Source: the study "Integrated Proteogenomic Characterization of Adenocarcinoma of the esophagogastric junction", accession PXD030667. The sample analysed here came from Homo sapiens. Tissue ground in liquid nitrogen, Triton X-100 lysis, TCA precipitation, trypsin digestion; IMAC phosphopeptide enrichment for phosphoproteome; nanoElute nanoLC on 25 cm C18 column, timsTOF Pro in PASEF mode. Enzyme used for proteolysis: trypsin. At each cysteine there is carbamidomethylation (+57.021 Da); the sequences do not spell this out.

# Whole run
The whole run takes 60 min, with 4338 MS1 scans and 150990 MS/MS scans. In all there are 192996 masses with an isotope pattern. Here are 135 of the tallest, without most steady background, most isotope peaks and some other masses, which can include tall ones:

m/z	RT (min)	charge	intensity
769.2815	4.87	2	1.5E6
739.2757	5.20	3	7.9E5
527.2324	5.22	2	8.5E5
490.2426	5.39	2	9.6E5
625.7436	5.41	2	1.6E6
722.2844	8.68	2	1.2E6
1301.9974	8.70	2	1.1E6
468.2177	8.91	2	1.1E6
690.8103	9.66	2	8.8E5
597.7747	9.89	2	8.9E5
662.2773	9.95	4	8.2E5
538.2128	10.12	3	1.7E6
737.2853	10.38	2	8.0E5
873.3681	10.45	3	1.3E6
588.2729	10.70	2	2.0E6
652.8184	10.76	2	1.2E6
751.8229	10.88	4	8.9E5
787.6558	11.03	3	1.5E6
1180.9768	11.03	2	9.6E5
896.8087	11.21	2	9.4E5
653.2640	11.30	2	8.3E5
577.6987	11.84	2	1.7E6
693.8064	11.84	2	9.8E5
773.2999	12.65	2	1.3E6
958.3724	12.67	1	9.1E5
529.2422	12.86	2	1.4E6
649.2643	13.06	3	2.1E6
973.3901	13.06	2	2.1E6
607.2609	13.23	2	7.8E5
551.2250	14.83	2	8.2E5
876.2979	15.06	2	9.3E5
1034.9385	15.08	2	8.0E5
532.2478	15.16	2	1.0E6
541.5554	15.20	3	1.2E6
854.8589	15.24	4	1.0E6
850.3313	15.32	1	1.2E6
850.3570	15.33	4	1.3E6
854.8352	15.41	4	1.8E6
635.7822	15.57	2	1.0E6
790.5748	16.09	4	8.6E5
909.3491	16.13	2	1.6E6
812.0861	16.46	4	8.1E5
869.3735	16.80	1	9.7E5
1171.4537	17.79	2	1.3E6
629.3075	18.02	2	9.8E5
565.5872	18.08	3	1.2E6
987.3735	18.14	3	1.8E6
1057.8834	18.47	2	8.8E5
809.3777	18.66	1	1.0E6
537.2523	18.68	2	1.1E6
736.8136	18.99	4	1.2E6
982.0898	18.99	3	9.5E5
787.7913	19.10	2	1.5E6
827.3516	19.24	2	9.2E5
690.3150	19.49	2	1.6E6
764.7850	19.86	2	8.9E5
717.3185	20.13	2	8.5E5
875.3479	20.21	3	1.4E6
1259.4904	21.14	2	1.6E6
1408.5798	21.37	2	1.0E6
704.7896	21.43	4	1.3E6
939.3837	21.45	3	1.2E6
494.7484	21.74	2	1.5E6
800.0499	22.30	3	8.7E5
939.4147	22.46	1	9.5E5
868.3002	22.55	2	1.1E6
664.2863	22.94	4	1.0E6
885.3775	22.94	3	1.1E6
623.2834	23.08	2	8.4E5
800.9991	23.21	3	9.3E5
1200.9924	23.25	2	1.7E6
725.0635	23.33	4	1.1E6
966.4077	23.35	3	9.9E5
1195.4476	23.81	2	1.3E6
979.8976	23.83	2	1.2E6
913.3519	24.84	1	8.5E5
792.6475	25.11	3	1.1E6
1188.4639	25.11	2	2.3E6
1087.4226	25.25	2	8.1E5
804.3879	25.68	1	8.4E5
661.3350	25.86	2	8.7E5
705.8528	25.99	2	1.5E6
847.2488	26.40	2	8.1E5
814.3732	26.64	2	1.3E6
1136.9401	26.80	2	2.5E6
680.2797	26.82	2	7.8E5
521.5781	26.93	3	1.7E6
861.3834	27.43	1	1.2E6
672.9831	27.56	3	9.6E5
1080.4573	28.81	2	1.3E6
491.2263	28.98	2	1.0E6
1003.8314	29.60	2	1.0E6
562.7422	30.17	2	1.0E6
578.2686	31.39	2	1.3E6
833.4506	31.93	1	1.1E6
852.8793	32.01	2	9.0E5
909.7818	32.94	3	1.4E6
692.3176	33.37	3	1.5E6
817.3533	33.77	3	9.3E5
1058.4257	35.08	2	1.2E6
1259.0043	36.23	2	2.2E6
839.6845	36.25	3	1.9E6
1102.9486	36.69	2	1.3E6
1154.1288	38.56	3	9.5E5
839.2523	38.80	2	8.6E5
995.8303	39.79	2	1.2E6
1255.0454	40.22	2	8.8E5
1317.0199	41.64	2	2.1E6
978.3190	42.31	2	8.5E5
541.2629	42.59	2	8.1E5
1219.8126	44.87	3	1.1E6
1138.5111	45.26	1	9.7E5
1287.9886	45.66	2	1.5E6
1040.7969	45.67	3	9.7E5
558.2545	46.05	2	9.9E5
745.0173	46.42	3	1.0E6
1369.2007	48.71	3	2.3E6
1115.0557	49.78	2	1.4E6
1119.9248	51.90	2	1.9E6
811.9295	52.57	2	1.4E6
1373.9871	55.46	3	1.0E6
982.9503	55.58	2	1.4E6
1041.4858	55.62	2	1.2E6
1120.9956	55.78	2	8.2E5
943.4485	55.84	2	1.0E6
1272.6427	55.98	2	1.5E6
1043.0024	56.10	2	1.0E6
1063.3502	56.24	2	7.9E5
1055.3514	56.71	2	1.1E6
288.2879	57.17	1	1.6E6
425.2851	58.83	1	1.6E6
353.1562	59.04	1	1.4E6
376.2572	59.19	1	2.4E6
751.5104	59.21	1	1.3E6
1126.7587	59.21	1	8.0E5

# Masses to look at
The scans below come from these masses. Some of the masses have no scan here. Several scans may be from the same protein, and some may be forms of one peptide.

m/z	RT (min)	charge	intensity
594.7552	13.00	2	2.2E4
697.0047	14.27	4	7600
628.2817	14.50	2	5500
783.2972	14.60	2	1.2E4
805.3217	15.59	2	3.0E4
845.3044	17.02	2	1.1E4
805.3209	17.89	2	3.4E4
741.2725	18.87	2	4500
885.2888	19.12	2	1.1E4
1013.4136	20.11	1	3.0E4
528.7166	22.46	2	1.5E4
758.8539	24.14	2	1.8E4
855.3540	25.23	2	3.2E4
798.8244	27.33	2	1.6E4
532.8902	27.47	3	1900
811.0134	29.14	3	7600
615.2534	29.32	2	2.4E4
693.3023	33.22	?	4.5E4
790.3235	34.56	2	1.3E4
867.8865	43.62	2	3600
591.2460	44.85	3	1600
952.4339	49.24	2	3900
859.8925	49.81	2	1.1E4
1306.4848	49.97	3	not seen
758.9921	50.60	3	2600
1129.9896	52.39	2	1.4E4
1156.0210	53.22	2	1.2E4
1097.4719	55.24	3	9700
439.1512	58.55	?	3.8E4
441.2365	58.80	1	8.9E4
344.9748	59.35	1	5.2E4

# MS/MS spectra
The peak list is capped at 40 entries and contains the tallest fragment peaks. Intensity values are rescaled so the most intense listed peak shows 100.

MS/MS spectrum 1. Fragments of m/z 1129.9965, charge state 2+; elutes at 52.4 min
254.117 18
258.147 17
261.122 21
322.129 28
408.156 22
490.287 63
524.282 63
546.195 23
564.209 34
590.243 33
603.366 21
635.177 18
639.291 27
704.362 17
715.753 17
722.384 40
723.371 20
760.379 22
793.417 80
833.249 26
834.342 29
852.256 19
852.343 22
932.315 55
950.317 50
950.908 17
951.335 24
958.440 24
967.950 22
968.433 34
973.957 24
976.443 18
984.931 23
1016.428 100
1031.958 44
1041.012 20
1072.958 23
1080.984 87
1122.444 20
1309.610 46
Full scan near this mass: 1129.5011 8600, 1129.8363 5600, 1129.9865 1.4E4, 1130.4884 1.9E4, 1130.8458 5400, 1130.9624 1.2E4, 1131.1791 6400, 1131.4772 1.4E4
Putative peptide: INPYMSS(+79.97)PCHIEM(+15.99)ILTEK [20%] or INPYM(+15.99)S(+79.97)SPCHIEMILTEK [15%] or INPY(+79.97)M(+15.99)SSPCHIEMILTEK [10%] or INPYM(+15.99)SS(+79.97)PCHIEMILTEK [10%] or anything else [45%]
Assigned peaks (best match): 258.147 [y2-H2O], 490.287 [y4], 603.366 [y5], 1016.428 [y16++]

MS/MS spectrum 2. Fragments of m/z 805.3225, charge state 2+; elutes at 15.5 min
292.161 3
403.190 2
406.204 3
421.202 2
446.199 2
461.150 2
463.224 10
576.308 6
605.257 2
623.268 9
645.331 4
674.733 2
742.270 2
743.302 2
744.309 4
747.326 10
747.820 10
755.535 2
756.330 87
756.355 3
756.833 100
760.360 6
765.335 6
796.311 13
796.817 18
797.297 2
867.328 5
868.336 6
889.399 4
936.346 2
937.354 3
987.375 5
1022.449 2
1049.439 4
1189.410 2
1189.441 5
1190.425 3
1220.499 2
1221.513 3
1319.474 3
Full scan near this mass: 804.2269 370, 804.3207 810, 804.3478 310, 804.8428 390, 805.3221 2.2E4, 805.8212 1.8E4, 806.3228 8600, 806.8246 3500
Putative peptide: KYESDEDS(+79.97)LGSSGR [99%]
Assigned peaks: 292.161 [b2], 403.190 [b3-H2O], 406.204 [y4], 421.202 [b3], 446.199 [y5-NH3], 461.150 [internal ESDE], 463.224 [y5], 576.308 [y6], 605.257 [b5-H2O], 623.268 [b5], 645.331 [y7-H3PO4], 743.302 [y7], 756.330 [p-H3PO4++], 756.833 [p-H3PO4++ iso1], 760.360 [y8-H3PO4], 796.311 [p-H2O++], 796.817 [p-NH3++], 867.328 [b7], 889.399 [y9-H3PO4], 936.346 [b8-H3PO4], 987.375 [y9], 1049.439 [b9-H3PO4], 1189.441 [y11], 1220.499 [y12-H3PO4]

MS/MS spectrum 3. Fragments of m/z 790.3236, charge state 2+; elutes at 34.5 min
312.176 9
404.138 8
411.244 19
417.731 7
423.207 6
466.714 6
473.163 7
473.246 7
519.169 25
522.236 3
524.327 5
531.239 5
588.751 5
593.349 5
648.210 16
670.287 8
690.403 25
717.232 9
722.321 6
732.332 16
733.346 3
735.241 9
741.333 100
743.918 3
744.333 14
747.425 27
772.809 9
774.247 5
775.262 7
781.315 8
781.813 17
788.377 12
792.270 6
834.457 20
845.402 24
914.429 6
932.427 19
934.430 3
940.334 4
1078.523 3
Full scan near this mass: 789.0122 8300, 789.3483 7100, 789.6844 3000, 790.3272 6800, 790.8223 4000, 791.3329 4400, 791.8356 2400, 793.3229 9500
Putative peptide: (-17.03)-QEYDESGPS(+79.97)IVHR [99%]
Assigned peaks: 312.176 [y2], 404.138 [b3], 411.244 [y3], 417.731 [y8-H3PO4++], 423.207 [y7++], 466.714 [y8++], 519.169 [b4], 522.236 [y9-H2O++], 524.327 [y4], 531.239 [y9++], 588.751 [y10++], 593.349 [y5-H3PO4], 648.210 [b5], 670.287 [y11++], 690.403 [y6-H3PO4], 717.232 [b6-H2O], 735.241 [b6], 741.333 [p-H3PO4++], 747.425 [y7-H3PO4], 774.247 [b7-H2O], 781.315 [p-H2O++], 781.813 [p-NH3++], 788.377 [y6], 792.270 [b7], 834.457 [y8-H3PO4], 845.402 [y7], 932.427 [y8], 1078.523 [y10-H3PO4]

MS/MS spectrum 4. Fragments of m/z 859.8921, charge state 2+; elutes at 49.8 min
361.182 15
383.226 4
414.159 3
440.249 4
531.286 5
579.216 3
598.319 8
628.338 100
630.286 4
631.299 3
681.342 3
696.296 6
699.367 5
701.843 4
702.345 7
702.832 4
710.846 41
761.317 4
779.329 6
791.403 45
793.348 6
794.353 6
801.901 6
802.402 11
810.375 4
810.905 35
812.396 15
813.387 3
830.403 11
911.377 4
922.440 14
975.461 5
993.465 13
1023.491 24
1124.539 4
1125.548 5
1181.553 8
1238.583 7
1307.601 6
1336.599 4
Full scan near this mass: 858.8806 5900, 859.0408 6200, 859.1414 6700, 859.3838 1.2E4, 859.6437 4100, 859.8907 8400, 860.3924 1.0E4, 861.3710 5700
Putative peptide: TVLS(+79.97)GGTTMYPGIADR [98%]
Assigned peaks: 361.182 [y3], 383.226 [b4-H3PO4], 440.249 [b5-H3PO4], 531.286 [y5], 598.319 [b7-H3PO4], 628.338 [y6], 696.296 [b7], 699.367 [b8-H3PO4], 710.846 [y14-H3PO4++], 779.329 [b8-H2O], 791.403 [y7], 810.905 [p-H3PO4++], 830.403 [b9-H3PO4], 922.440 [y8], 993.465 [b10-H3PO4], 1023.491 [y9], 1124.539 [y10], 1125.548 [y10 iso1], 1181.553 [y11], 1238.583 [y12], 1307.601 [y13-H3PO4]

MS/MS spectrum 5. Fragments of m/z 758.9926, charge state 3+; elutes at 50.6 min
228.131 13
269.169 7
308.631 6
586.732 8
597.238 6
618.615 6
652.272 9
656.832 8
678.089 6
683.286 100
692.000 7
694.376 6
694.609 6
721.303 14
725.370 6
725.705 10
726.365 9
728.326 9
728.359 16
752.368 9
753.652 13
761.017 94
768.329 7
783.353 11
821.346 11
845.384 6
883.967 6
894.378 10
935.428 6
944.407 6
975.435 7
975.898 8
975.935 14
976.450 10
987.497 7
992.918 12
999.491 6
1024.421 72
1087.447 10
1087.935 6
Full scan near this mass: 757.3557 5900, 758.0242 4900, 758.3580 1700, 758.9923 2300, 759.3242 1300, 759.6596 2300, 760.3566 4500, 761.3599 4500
Putative peptide: INPYM(+15.99)SS(+79.97)PCHIEM(+15.99)ILTEK [30%] or INPYM(+15.99)SSPCHIEM(+15.99)ILT(+79.97)EK [25%] or anything else [45%]
Assigned peaks (best match): 228.131 [b2], 683.286 [y16+++], 721.303 [y17+++], 728.359 [y12-H3PO4++], 768.329 [y12-H2O++], 845.384 [y14-H3PO4++], 894.378 [y14++], 975.435 [y16-H3PO4++], 975.898 [y15++], 975.935 [y16-H3PO4++ iso1], 1024.421 [y16++]

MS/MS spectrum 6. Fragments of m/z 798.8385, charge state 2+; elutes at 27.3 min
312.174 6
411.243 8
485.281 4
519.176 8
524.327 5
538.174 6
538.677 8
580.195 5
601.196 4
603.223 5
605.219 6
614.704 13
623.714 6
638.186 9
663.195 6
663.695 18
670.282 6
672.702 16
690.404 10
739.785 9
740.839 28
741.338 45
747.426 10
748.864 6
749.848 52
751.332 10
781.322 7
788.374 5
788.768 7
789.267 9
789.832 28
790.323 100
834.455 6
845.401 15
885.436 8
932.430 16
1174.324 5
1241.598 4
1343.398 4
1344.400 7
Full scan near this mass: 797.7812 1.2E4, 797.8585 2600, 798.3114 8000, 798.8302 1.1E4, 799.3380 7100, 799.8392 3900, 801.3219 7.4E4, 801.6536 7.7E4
Relative to scan 3, the neutral mass is about 17.03 Da heavier. Recurring here: scan 3's y2, y3, y4, y6, y7, y8 and y11++.
Putative peptide: QEYDESGPS(+79.97)IVHR [99%]
Assigned peaks: 312.174 [y2], 411.243 [y3], 519.176 [b4-NH3], 524.327 [y4], 670.282 [y11++], 690.404 [y6-H3PO4], 747.426 [y7-H3PO4], 749.848 [p-H3PO4++], 788.374 [y6], 789.832 [p-H2O++], 790.323 [p-NH3++], 834.455 [y8-H3PO4], 845.401 [y7], 932.430 [y8], 1241.598 [y11-H3PO4]

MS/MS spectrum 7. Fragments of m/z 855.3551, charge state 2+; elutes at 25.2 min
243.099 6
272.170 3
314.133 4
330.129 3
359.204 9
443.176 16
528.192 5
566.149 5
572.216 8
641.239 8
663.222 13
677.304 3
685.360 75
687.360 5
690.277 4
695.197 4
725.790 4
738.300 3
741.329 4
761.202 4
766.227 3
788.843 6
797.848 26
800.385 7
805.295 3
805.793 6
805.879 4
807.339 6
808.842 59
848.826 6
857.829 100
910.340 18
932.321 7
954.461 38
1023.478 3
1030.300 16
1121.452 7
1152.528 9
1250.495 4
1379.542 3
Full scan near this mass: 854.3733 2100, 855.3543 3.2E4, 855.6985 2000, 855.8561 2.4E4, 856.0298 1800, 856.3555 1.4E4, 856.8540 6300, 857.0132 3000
Putative peptide: no confident match

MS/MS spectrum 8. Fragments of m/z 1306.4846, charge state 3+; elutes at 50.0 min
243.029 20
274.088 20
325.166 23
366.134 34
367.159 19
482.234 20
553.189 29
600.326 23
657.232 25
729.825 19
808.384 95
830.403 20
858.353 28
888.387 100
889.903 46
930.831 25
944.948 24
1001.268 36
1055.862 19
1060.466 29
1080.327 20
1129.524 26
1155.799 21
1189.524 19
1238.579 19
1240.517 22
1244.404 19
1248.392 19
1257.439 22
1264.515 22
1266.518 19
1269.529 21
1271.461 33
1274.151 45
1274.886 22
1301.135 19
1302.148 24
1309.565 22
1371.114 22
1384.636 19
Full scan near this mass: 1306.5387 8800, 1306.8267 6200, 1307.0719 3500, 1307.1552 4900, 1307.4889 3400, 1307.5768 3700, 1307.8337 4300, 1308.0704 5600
Putative peptide: AGHDGDS(+79.97)DGDS(+79.97)DDEEGYFICPITDDPSSNQNVNSK [30%] or AGHDGDS(+79.97)DGDSDDEEGY(+79.97)FICPITDDPSSNQNVNSK [10%] or AGHDGDSDGDS(+79.97)DDEEGY(+79.97)FICPITDDPSSNQNVNSK [5%] or anything else [55%]
Assigned peaks (best match): 553.189 [b6], 808.384 [y15++], 888.387 [y16++], 944.948 [y17++], 1189.524 [y11]

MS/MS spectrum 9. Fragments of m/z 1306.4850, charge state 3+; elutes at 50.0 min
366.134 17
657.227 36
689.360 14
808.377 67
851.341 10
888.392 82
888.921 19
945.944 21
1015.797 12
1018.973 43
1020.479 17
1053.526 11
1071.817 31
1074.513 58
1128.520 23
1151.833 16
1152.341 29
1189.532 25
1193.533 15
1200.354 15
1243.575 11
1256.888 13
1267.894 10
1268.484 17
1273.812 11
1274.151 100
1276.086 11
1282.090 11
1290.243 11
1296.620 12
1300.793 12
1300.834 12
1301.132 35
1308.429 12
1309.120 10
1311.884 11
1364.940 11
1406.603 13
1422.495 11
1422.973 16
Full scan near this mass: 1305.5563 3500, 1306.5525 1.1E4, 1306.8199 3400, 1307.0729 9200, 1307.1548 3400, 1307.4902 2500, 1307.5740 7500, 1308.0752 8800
Putative peptide: AGHDGDS(+79.97)DGDS(+79.97)DDEEGYFICPITDDPSSNQNVNSK [40%] or AGHDGDS(+79.97)DGDSDDEEGY(+79.97)FICPITDDPSSNQNVNSK [10%] or AGHDGDSDGDS(+79.97)DDEEGY(+79.97)FICPITDDPSSNQNVNSK [10%] or anything else [40%]
Assigned peaks (best match): 689.360 [y6], 808.377 [y15++], 888.392 [y16++], 1071.817 [b19++], 1074.513 [y10], 1128.520 [y20++], 1151.833 [b20++], 1152.341 [b20++ iso1], 1189.532 [y11], 1200.354 [b21++], 1256.888 [b22++], 1273.812 [p-H3PO4+++], 1300.793 [p-NH3+++], 1301.132 [p-NH3+++ iso1], 1364.940 [b24++]

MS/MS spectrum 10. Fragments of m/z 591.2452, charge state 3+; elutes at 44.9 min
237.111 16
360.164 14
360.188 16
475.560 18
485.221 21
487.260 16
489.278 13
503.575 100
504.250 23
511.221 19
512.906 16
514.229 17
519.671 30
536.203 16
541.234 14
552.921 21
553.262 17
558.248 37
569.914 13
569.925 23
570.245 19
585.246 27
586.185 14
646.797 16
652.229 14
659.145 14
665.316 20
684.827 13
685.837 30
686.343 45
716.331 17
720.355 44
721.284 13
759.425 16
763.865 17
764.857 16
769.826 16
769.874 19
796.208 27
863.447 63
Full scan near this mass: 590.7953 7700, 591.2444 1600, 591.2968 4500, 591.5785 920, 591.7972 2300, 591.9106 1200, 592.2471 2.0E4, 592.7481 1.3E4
Putative peptide: M(+15.99)SS(+79.97)PCHIEMILTEK [90%] or M(+15.99)S(+79.97)SPCHIEMILTEK [5%]
Assigned peaks (best match): 519.671 [b8++], 536.203 [b9-H3PO4++], 569.914 [p-CH4SO+++], 570.245 [p-CH4SO+++ iso1], 585.246 [p-H2O+++], 659.145 [b5], 685.837 [y11++], 686.343 [y11++ iso1], 720.355 [y12-H3PO4++], 763.865 [y13-H3PO4++], 796.208 [b6], 863.447 [y7]

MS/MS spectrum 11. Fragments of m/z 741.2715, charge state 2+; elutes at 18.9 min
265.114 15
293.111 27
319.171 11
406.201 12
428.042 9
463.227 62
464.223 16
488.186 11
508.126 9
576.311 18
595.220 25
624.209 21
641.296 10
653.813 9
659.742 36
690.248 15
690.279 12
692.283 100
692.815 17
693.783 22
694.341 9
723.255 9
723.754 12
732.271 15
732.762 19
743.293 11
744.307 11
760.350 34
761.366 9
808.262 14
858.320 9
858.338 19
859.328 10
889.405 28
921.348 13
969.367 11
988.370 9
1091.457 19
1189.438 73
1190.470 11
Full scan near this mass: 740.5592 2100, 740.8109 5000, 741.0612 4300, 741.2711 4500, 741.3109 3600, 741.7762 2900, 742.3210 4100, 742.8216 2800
Compared with scan 2, this peptide measures about 128.10 Da lighter. The peaks in common include that scan's y4, y5, y6 and y11.
Putative peptide: YESDEDS(+79.97)LGSSGR [99%]
Assigned peaks: 265.114 [a2], 293.111 [b2], 319.171 [y3], 406.201 [y4], 463.227 [y5], 576.311 [y6], 595.220 [y11++], 624.209 [b5], 659.742 [y12++], 692.283 [p-H3PO4++], 732.271 [p-H2O++], 732.762 [p-NH3++], 760.350 [y8-H3PO4], 808.262 [b7-H3PO4], 858.338 [y8], 889.405 [y9-H3PO4], 921.348 [b8-H3PO4], 969.367 [y9-H2O], 1091.457 [y11-H3PO4], 1189.438 [y11]

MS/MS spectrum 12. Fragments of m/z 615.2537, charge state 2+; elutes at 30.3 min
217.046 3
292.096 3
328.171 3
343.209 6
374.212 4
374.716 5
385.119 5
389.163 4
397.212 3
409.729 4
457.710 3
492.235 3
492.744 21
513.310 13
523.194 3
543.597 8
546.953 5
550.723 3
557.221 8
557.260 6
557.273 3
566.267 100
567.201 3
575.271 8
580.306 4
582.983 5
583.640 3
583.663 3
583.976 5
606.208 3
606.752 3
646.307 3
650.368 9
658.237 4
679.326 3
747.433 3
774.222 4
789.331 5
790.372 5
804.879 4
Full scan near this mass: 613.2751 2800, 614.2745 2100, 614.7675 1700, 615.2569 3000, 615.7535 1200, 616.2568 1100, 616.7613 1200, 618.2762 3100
Putative peptide: T(+79.97)APAKQAPS(+79.97)AQ [90%]
Assigned peaks: 374.212 [b8-H3PO4++], 385.119 [y3], 457.710 [b9-H3PO4++], 566.267 [p-H3PO4++], 650.368 [b7-H3PO4]

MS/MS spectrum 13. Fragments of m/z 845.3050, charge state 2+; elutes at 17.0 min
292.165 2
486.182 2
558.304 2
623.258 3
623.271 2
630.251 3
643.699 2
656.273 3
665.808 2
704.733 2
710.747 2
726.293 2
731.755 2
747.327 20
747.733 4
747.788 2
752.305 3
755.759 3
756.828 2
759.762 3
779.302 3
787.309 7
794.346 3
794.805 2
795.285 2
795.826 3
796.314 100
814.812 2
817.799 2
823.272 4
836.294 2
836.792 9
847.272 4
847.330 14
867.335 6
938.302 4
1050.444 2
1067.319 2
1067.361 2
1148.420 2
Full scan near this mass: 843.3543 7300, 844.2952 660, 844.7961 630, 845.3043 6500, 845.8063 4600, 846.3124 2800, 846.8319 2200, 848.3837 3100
Putative peptide: KYESDEDS(+79.97)LGSS(+79.97)GR [45%] or KYESDEDS(+79.97)LGS(+79.97)SGR [40%]
Assigned peaks (best match): 292.165 [b2], 558.304 [y6-H3PO4], 623.271 [b5], 656.273 [y6], 752.305 [b6], 796.314 [p-H3PO4++], 823.272 [y7], 836.294 [p-H2O++], 836.792 [p-NH3++], 867.335 [b7], 938.302 [y8], 1067.361 [y9]

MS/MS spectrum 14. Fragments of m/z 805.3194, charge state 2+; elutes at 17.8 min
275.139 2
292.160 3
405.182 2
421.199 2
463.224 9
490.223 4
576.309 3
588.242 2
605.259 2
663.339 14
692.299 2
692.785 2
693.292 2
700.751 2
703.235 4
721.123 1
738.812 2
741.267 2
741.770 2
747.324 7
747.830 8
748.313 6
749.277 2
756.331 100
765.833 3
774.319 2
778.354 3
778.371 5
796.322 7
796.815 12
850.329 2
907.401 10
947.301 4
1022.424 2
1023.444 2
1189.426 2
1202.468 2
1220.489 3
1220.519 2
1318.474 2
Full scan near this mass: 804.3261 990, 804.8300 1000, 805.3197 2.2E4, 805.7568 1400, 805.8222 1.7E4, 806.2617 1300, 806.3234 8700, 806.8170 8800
Same precursor as scan 2, but 2 min later. A modification may sit on another residue here, which would move the fragments between the two sites. Recurring here: that scan's b2, y5, y6 and y11.
Putative peptide: KYES(+79.97)DEDSLGSSGR [99%]
Assigned peaks: 275.139 [b2-NH3], 292.160 [b2], 463.224 [y5], 490.223 [b4-H3PO4], 576.309 [y6], 605.259 [b5-H3PO4], 663.339 [y7], 692.299 [y13-H3PO4++], 703.235 [b5], 741.267 [y13++], 741.770 [y13++ iso1], 756.331 [p-H3PO4++], 778.371 [y8], 796.322 [p-H2O++], 796.815 [p-NH3++], 907.401 [y9], 947.301 [b7], 1022.424 [y10], 1189.426 [y11], 1220.489 [y12-H3PO4], 1318.474 [y12]

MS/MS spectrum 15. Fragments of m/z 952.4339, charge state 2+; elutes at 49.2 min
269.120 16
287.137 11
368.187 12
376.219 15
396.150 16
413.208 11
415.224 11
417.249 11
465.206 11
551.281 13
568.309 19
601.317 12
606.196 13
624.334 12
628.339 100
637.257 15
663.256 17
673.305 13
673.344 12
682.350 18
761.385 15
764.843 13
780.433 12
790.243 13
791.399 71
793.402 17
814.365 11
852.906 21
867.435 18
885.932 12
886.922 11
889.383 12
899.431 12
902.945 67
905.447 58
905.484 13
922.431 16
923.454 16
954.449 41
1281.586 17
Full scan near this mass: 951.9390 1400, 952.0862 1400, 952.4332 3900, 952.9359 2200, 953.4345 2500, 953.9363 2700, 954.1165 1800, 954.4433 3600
Against scan 4, the neutral mass is about 185.08 Da heavier. The peaks in common include scan 4's y6, y7 and y8.
Putative peptide: ANTVLS(+79.97)GGTTMYPGIADR [70%] or ANTVLSGGT(+79.97)TMYPGIADR [10%] or ANTVLSGGTT(+79.97)MYPGIADR [10%]
Assigned peaks (best match): 269.120 [b3-H2O], 287.137 [b3], 368.187 [b4-H2O], 568.309 [b6-H3PO4], 628.339 [y6], 682.350 [b8-H3PO4], 791.399 [y7], 922.431 [y8]

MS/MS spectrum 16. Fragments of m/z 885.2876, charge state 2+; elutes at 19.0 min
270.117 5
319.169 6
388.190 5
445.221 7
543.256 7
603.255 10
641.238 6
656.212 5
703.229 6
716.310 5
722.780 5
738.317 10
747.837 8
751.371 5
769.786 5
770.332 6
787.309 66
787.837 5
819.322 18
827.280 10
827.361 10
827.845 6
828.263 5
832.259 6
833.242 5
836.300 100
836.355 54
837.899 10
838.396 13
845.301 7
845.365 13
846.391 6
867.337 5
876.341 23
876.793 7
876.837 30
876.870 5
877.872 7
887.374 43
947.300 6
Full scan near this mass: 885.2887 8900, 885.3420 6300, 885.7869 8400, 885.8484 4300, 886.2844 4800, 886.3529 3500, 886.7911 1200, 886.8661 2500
Putative peptide: KY(+79.97)ESDEDS(+79.97)LGS(+79.97)SGR [25%] or KYES(+79.97)DEDS(+79.97)LGS(+79.97)SGR [20%] or KY(+79.97)ESDEDS(+79.97)LGSS(+79.97)GR [10%] or KYES(+79.97)DEDS(+79.97)LGSS(+79.97)GR [5%] or anything else [40%]
Assigned peaks (best match): 319.169 [y3], 388.190 [y4-H3PO4], 445.221 [y5-H3PO4], 703.229 [b5], 836.300 [p-H3PO4++], 947.300 [b7]

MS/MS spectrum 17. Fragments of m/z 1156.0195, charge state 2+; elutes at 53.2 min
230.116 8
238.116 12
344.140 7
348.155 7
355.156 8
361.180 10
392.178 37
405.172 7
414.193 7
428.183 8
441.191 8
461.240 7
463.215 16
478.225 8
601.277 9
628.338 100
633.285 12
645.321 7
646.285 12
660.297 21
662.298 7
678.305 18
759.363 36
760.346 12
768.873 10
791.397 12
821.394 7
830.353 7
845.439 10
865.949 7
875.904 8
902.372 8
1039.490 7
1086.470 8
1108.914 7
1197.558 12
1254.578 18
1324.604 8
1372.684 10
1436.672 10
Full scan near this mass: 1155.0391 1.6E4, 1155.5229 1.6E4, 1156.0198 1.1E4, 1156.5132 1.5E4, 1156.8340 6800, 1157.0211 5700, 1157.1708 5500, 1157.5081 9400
Relative to scan 4, this peptide measures about 592.25 Da heavier. Shared peaks include scan 4's y3, y6 and y7.
Putative peptide: DLYANTVLS(+79.97)GGTTM(+15.99)YPGIADR [99%]
Assigned peaks: 361.180 [y3], 392.178 [b3], 463.215 [b4], 628.338 [y6], 660.297 [b6-H2O], 662.298 [y13-H3PO4++], 678.305 [b6], 759.363 [b7-H2O], 760.346 [b7-NH3], 791.397 [y7], 875.904 [y17-H3PO4++], 1039.490 [y9], 1197.558 [y11], 1254.578 [y12], 1436.672 [y14-H3PO4]

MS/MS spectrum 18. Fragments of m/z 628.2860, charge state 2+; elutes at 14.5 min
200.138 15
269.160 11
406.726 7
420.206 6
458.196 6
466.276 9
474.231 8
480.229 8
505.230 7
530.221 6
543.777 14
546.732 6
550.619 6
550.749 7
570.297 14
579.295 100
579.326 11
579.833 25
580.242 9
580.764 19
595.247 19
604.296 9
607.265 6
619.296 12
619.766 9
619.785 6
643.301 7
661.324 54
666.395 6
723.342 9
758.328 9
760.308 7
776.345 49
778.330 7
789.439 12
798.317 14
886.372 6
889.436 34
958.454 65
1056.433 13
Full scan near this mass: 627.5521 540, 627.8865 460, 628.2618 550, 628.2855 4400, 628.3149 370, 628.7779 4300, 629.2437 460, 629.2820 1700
Putative peptide: AKS(+79.97)LDGVTNDR [99%]
Assigned peaks: 200.138 [b2], 269.160 [b3-H3PO4], 505.230 [y4], 543.777 [y10-H3PO4++], 579.295 [p-H3PO4++], 595.247 [b5], 604.296 [y5], 619.766 [p-NH3++], 661.324 [y6], 758.328 [y7-H2O], 776.345 [y7], 889.436 [y8], 958.454 [y9-H3PO4], 1056.433 [y9]

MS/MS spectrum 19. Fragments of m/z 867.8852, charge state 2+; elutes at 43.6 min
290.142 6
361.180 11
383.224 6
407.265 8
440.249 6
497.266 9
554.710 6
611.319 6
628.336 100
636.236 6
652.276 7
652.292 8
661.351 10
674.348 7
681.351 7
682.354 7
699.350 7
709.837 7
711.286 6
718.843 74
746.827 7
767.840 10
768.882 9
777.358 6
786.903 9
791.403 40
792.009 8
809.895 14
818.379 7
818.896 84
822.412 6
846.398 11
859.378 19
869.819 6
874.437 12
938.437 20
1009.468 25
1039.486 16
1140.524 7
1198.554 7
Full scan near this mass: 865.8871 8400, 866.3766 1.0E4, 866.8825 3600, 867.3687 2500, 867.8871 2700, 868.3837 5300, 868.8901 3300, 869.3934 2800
Relative to scan 4, this peptide measures about 15.99 Da heavier. Shared peaks include that scan's y3, y6 and y7. Shifted by that mass: that scan's y8 to 938.437, y9 to 1039.486, y10 to 1140.524.
Putative peptide: TVLS(+79.97)GGTTM(+15.99)YPGIADR [98%]
Assigned peaks: 290.142 [y2], 361.180 [y3], 383.224 [b4-H3PO4], 440.249 [b5-H3PO4], 497.266 [b6-H3PO4], 611.319 [y6-NH3], 628.336 [y6], 699.350 [b8-H3PO4], 711.286 [y13++], 718.843 [y14-H3PO4++], 767.840 [y14++], 791.403 [y7], 818.896 [p-H3PO4++], 846.398 [b9-H3PO4], 859.378 [p-NH3++], 874.437 [y8-CH4SO], 938.437 [y8], 1009.468 [b10-H3PO4], 1039.486 [y9], 1140.524 [y10]

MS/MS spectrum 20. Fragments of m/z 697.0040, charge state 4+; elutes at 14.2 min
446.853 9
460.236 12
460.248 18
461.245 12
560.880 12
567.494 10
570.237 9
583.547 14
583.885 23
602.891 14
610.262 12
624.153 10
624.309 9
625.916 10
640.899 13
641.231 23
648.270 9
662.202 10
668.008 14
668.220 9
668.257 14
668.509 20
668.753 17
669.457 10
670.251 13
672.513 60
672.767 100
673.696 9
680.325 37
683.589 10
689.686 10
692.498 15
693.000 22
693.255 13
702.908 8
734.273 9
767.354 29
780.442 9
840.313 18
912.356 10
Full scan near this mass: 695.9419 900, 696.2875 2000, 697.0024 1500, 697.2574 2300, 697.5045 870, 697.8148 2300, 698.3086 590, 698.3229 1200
Putative peptide: DHDHLDNHRES(+79.97)ENS(+79.97)GDSGYPSEK [55%] or anything else [45%]
Assigned peaks: 460.236 [y4], 668.257 [y22++++], 668.509 [y22++++ iso1], 672.513 [p-H3PO4++++], 672.767 [p-H3PO4++++ iso1], 680.325 [y6], 692.498 [p-H2O++++], 767.354 [y7], 840.313 [b13++]

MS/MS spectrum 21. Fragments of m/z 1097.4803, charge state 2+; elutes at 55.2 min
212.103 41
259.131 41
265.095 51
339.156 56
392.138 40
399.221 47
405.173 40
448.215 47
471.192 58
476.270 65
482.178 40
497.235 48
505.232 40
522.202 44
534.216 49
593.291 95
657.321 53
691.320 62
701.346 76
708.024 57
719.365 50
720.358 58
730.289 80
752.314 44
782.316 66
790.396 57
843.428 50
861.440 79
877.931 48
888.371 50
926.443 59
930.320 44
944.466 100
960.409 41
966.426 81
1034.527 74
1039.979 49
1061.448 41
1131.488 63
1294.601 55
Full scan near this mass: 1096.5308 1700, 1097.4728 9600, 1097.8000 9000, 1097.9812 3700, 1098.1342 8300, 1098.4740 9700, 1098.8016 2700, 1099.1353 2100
Putative peptide: VALDFEQEMATAASSS(+79.97)SLEK [40%] or VALDFEQEMATAASS(+79.97)SSLEK [25%] or VALDFEQEMATAASSSS(+79.97)LEK [10%] or VALDFEQEMATAAS(+79.97)SSSLEK [10%]
Assigned peaks (best match): 259.131 [y2-NH3], 399.221 [b4], 405.173 [internal FEQ], 476.270 [y4], 534.216 [internal FEQE], 657.321 [b6-H2O], 719.365 [y7-H3PO4], 730.289 [y6], 790.396 [y8-H3PO4], 861.440 [y9-H3PO4], 888.371 [y8], 1131.488 [y11]

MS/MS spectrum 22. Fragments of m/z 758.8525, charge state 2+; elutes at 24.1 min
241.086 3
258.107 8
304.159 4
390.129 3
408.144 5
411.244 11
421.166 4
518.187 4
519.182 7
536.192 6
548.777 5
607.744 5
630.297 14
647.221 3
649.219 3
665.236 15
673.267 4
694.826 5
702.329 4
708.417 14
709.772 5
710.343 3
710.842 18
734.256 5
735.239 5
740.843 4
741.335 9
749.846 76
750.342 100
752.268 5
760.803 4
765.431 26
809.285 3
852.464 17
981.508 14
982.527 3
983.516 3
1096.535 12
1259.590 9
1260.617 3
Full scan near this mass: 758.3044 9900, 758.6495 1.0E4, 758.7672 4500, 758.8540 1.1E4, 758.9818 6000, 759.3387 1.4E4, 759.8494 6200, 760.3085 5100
Against scan 6, the neutral mass is about 79.97 Da lighter. The peaks in common include that scan's y3. Shifted by that mass, divided by the ion's charge: that scan's y6 to 708.417, y7 to 765.431, y8 to 852.464, y11++ to 630.297.
Putative peptide: QEYDESGPSIVHR [99%]
Assigned peaks: 241.086 [b2-NH3], 258.107 [b2], 411.244 [y3], 421.166 [b3], 518.187 [b4-H2O], 519.182 [b4-NH3], 536.192 [b4], 548.777 [y10++], 630.297 [y11++], 647.221 [b5-H2O], 665.236 [b5], 694.826 [y12++], 708.417 [y6], 734.256 [b6-H2O], 735.239 [b6-NH3], 749.846 [p-H2O++], 750.342 [p-NH3++], 752.268 [b6], 765.431 [y7], 809.285 [b7], 852.464 [y8], 981.508 [y9], 1096.535 [y10], 1259.590 [y11]

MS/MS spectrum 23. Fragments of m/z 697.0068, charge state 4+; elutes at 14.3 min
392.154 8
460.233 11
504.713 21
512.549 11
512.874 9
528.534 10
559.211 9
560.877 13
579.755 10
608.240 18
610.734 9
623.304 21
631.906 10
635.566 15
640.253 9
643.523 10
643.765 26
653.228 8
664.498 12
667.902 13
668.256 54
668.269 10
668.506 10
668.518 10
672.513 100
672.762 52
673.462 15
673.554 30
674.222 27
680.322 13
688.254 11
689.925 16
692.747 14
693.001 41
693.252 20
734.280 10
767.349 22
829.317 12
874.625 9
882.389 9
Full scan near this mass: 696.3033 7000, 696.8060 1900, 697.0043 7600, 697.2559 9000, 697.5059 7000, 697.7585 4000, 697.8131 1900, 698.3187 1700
Putative peptide: DHDHLDNHRES(+79.97)ENS(+79.97)GDSGYPSEK [85%] or anything else [15%]
Assigned peaks: 460.233 [y4], 504.713 [y10-H3PO4++], 610.734 [y11++], 623.304 [y5], 672.513 [p-H3PO4++++], 672.762 [p-H3PO4++++ iso1], 673.554 [b16+++], 680.322 [y6], 692.747 [p-NH3++++], 693.001 [p-NH3++++ iso1], 693.252 [p-NH3++++ iso2], 767.349 [y7], 829.317 [b7-H2O], 882.389 [y8]

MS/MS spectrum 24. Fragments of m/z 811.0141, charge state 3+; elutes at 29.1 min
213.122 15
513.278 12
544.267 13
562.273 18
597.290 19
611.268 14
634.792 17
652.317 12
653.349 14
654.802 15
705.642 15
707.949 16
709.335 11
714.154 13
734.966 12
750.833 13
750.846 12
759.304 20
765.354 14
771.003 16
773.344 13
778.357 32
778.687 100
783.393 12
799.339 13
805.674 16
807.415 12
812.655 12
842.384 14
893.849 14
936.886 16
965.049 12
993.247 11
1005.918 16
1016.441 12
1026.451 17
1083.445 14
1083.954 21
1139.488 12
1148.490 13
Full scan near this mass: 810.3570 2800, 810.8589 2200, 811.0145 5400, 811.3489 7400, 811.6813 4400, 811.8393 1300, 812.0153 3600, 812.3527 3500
Putative peptide: HQGVMVGMGQKDS(+79.97)YVGDEAQSK [50%] or HQGVMVGMGQKDSY(+79.97)VGDEAQSK [25%] or HQGVMVGMGQKDSYVGDEAQS(+79.97)K [15%]
Assigned peaks (best match): 544.267 [y5-H2O], 562.273 [y5], 634.792 [b12++], 652.317 [b6], 654.802 [y12-H3PO4++], 709.335 [b7], 750.846 [b14-H3PO4++], 759.304 [y13-NH3++], 778.357 [p-H3PO4+++], 1083.445 [y20++], 1083.954 [y20++ iso1]

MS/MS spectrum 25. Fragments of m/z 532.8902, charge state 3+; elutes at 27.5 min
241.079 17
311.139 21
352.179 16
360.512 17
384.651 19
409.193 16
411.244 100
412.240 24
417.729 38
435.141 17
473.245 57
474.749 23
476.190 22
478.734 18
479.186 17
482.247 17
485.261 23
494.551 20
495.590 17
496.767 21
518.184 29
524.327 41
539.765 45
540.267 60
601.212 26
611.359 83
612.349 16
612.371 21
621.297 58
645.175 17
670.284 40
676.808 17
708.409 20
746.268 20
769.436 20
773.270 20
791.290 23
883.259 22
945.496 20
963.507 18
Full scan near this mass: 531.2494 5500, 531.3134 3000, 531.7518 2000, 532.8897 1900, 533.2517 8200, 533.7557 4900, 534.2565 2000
The same neutral mass as scan 6, in a different charge state and at about the same time. A modification may sit on another residue here, which would move the fragments between the two sites. The peaks in common include that scan's y3, y4 and y11++.
Putative peptide: QEYDES(+79.97)GPSIVHR [99%]
Assigned peaks: 241.079 [b2-NH3], 411.244 [y3], 417.729 [y8-H3PO4++], 482.247 [y9-H3PO4++], 518.184 [b4-H2O], 524.327 [y4], 539.765 [y10-H3PO4++], 540.267 [y10-H3PO4++ iso1], 611.359 [y5], 621.297 [y11-H3PO4++], 670.284 [y11++], 708.409 [y6]

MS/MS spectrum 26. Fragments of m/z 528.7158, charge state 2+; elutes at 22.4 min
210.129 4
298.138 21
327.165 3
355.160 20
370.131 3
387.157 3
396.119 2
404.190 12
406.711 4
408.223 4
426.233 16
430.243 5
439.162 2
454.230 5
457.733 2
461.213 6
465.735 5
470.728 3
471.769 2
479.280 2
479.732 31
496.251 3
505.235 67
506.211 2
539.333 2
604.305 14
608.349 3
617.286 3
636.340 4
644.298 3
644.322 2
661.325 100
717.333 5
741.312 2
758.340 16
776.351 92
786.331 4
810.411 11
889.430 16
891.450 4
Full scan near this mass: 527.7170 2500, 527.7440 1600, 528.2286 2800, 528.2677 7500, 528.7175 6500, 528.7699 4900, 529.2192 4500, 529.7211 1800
Relative to scan 18, the neutral mass is about 199.14 Da lighter. Shared peaks include that scan's y4, y5, y6, y7 and y8.
Putative peptide: S(+79.97)LDGVTNDR [99%]
Assigned peaks: 298.138 [b3-H3PO4], 355.160 [b4-H3PO4], 387.157 [y3-NH3], 396.119 [b3], 404.190 [y3], 454.230 [b5-H3PO4], 479.732 [p-H3PO4++], 505.235 [y4], 604.305 [y5], 644.298 [y6-NH3], 661.325 [y6], 758.340 [y7-H2O], 776.351 [y7], 889.430 [y8]

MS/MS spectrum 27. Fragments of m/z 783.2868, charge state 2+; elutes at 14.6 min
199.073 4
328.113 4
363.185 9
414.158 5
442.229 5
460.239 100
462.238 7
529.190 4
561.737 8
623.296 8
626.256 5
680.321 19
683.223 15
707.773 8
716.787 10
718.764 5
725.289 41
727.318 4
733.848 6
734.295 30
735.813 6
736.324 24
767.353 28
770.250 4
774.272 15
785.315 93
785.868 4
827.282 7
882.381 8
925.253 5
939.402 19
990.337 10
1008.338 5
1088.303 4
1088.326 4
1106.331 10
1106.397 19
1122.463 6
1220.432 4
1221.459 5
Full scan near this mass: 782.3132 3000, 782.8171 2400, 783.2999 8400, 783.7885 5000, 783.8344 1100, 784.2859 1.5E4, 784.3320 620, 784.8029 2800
Against scan 23, the neutral mass is about 1219.44 Da lighter. The peaks in common include that scan's y4, y5, y6, y7 and y8.
Putative peptide: ESENS(+79.97)GDSGYPSEK [99%]
Assigned peaks: 199.073 [b2-H2O], 328.113 [b3-H2O], 363.185 [y3], 442.229 [y4-H2O], 460.239 [y4], 529.190 [b5-H3PO4], 561.737 [y11-H3PO4++], 623.296 [y5], 626.256 [y12-H3PO4++], 680.321 [y6], 718.764 [y13++], 734.295 [p-H3PO4++], 767.353 [y7], 774.272 [p-H2O++], 882.381 [y8], 925.253 [b9-H2O], 939.402 [y9], 1008.338 [b10-H3PO4], 1088.326 [b10-H2O], 1106.331 [b10], 1106.397 [y10], 1122.463 [y11-H3PO4], 1220.432 [y11]

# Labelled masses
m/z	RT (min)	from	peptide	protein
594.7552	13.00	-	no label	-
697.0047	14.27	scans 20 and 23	DHDHLDNHRES(+79.97)ENS(+79.97)GDSGYPSEK	EEF2K
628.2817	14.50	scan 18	AKS(+79.97)LDGVTNDR	DHCR7
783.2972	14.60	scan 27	ESENS(+79.97)GDSGYPSEK	EEF2K
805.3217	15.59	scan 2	KYESDEDS(+79.97)LGSSGR	EEF2K
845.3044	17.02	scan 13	KYESDEDS(+79.97)LGSS(+79.97)GR (site uncertain)	EEF2K
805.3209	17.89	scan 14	KYES(+79.97)DEDSLGSSGR	EEF2K
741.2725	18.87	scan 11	YESDEDS(+79.97)LGSSGR	EEF2K
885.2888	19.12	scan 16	KY(+79.97)ESDEDS(+79.97)LGS(+79.97)SGR (only a guess)	EEF2K, if the peptide is right
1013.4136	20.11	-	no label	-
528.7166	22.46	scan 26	S(+79.97)LDGVTNDR	DHCR7
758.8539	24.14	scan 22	QEYDESGPSIVHR	ACTG1 (or a close relative)
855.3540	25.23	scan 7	no label	-
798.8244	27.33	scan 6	QEYDESGPS(+79.97)IVHR	ACTG1 (or a close relative)
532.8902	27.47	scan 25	QEYDES(+79.97)GPSIVHR	ACTG1 (or a close relative)
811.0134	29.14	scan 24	HQGVMVGMGQKDS(+79.97)YVGDEAQSK (site uncertain)	ACTG1 (or a close relative)
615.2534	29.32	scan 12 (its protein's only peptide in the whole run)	T(+79.97)APAKQAPS(+79.97)AQ	NT5C1A (rests on one peptide)
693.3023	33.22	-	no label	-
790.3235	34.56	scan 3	(-17.03)-QEYDESGPS(+79.97)IVHR	ACTG1 (or a close relative)
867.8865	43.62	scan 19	TVLS(+79.97)GGTTM(+15.99)YPGIADR	ACTG1 (or a close relative)
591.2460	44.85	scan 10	M(+15.99)SS(+79.97)PCHIEMILTEK (site uncertain)	RPL17
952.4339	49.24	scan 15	ANTVLS(+79.97)GGTTMYPGIADR (site uncertain)	ACTG1 (or a close relative)
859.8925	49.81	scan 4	TVLS(+79.97)GGTTMYPGIADR	ACTG1 (or a close relative)
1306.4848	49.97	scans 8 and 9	AGHDGDS(+79.97)DGDS(+79.97)DDEEGYFICPITDDPSSNQNVNSK (only a guess)	EEF2K, if the peptide is right
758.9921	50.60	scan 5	INPYM(+15.99)SS(+79.97)PCHIEM(+15.99)ILTEK (only a guess)	RPL17, if the peptide is right
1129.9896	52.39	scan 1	INPYMSS(+79.97)PCHIEM(+15.99)ILTEK (only a guess)	RPL17, if the peptide is right
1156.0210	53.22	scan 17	DLYANTVLS(+79.97)GGTTM(+15.99)YPGIADR	ACTG1 (or a close relative)
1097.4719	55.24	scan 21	VALDFEQEMATAASSS(+79.97)SLEK (site uncertain)	ACTG1 (or a close relative)
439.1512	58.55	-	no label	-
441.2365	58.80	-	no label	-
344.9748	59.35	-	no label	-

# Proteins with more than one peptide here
- Scans 2, 11, 13, 14, 23 and 27: 4 peptides of Eukaryotic elongation factor 2 kinase (EEF2K, O00418). These scans cover residues 425-447 and 467-480 of its 725 residues. Scans 8, 9, 16 and 20 may belong here too.
- Scans 3, 4, 6, 15, 17, 19, 21, 22, 24 and 25: 6 peptides of Actin, cytoplasmic 2 (ACTG1, P63261). These scans cover residues 40-61, 219-238, 292-312 and 360-372 of its 375 residues. Each could also come from a close relative.
- Scans 18 and 26: 2 peptides of 7-dehydrocholesterol reductase (DHCR7, Q9UBM7). These scans cover residues 12-22 of its 475 residues.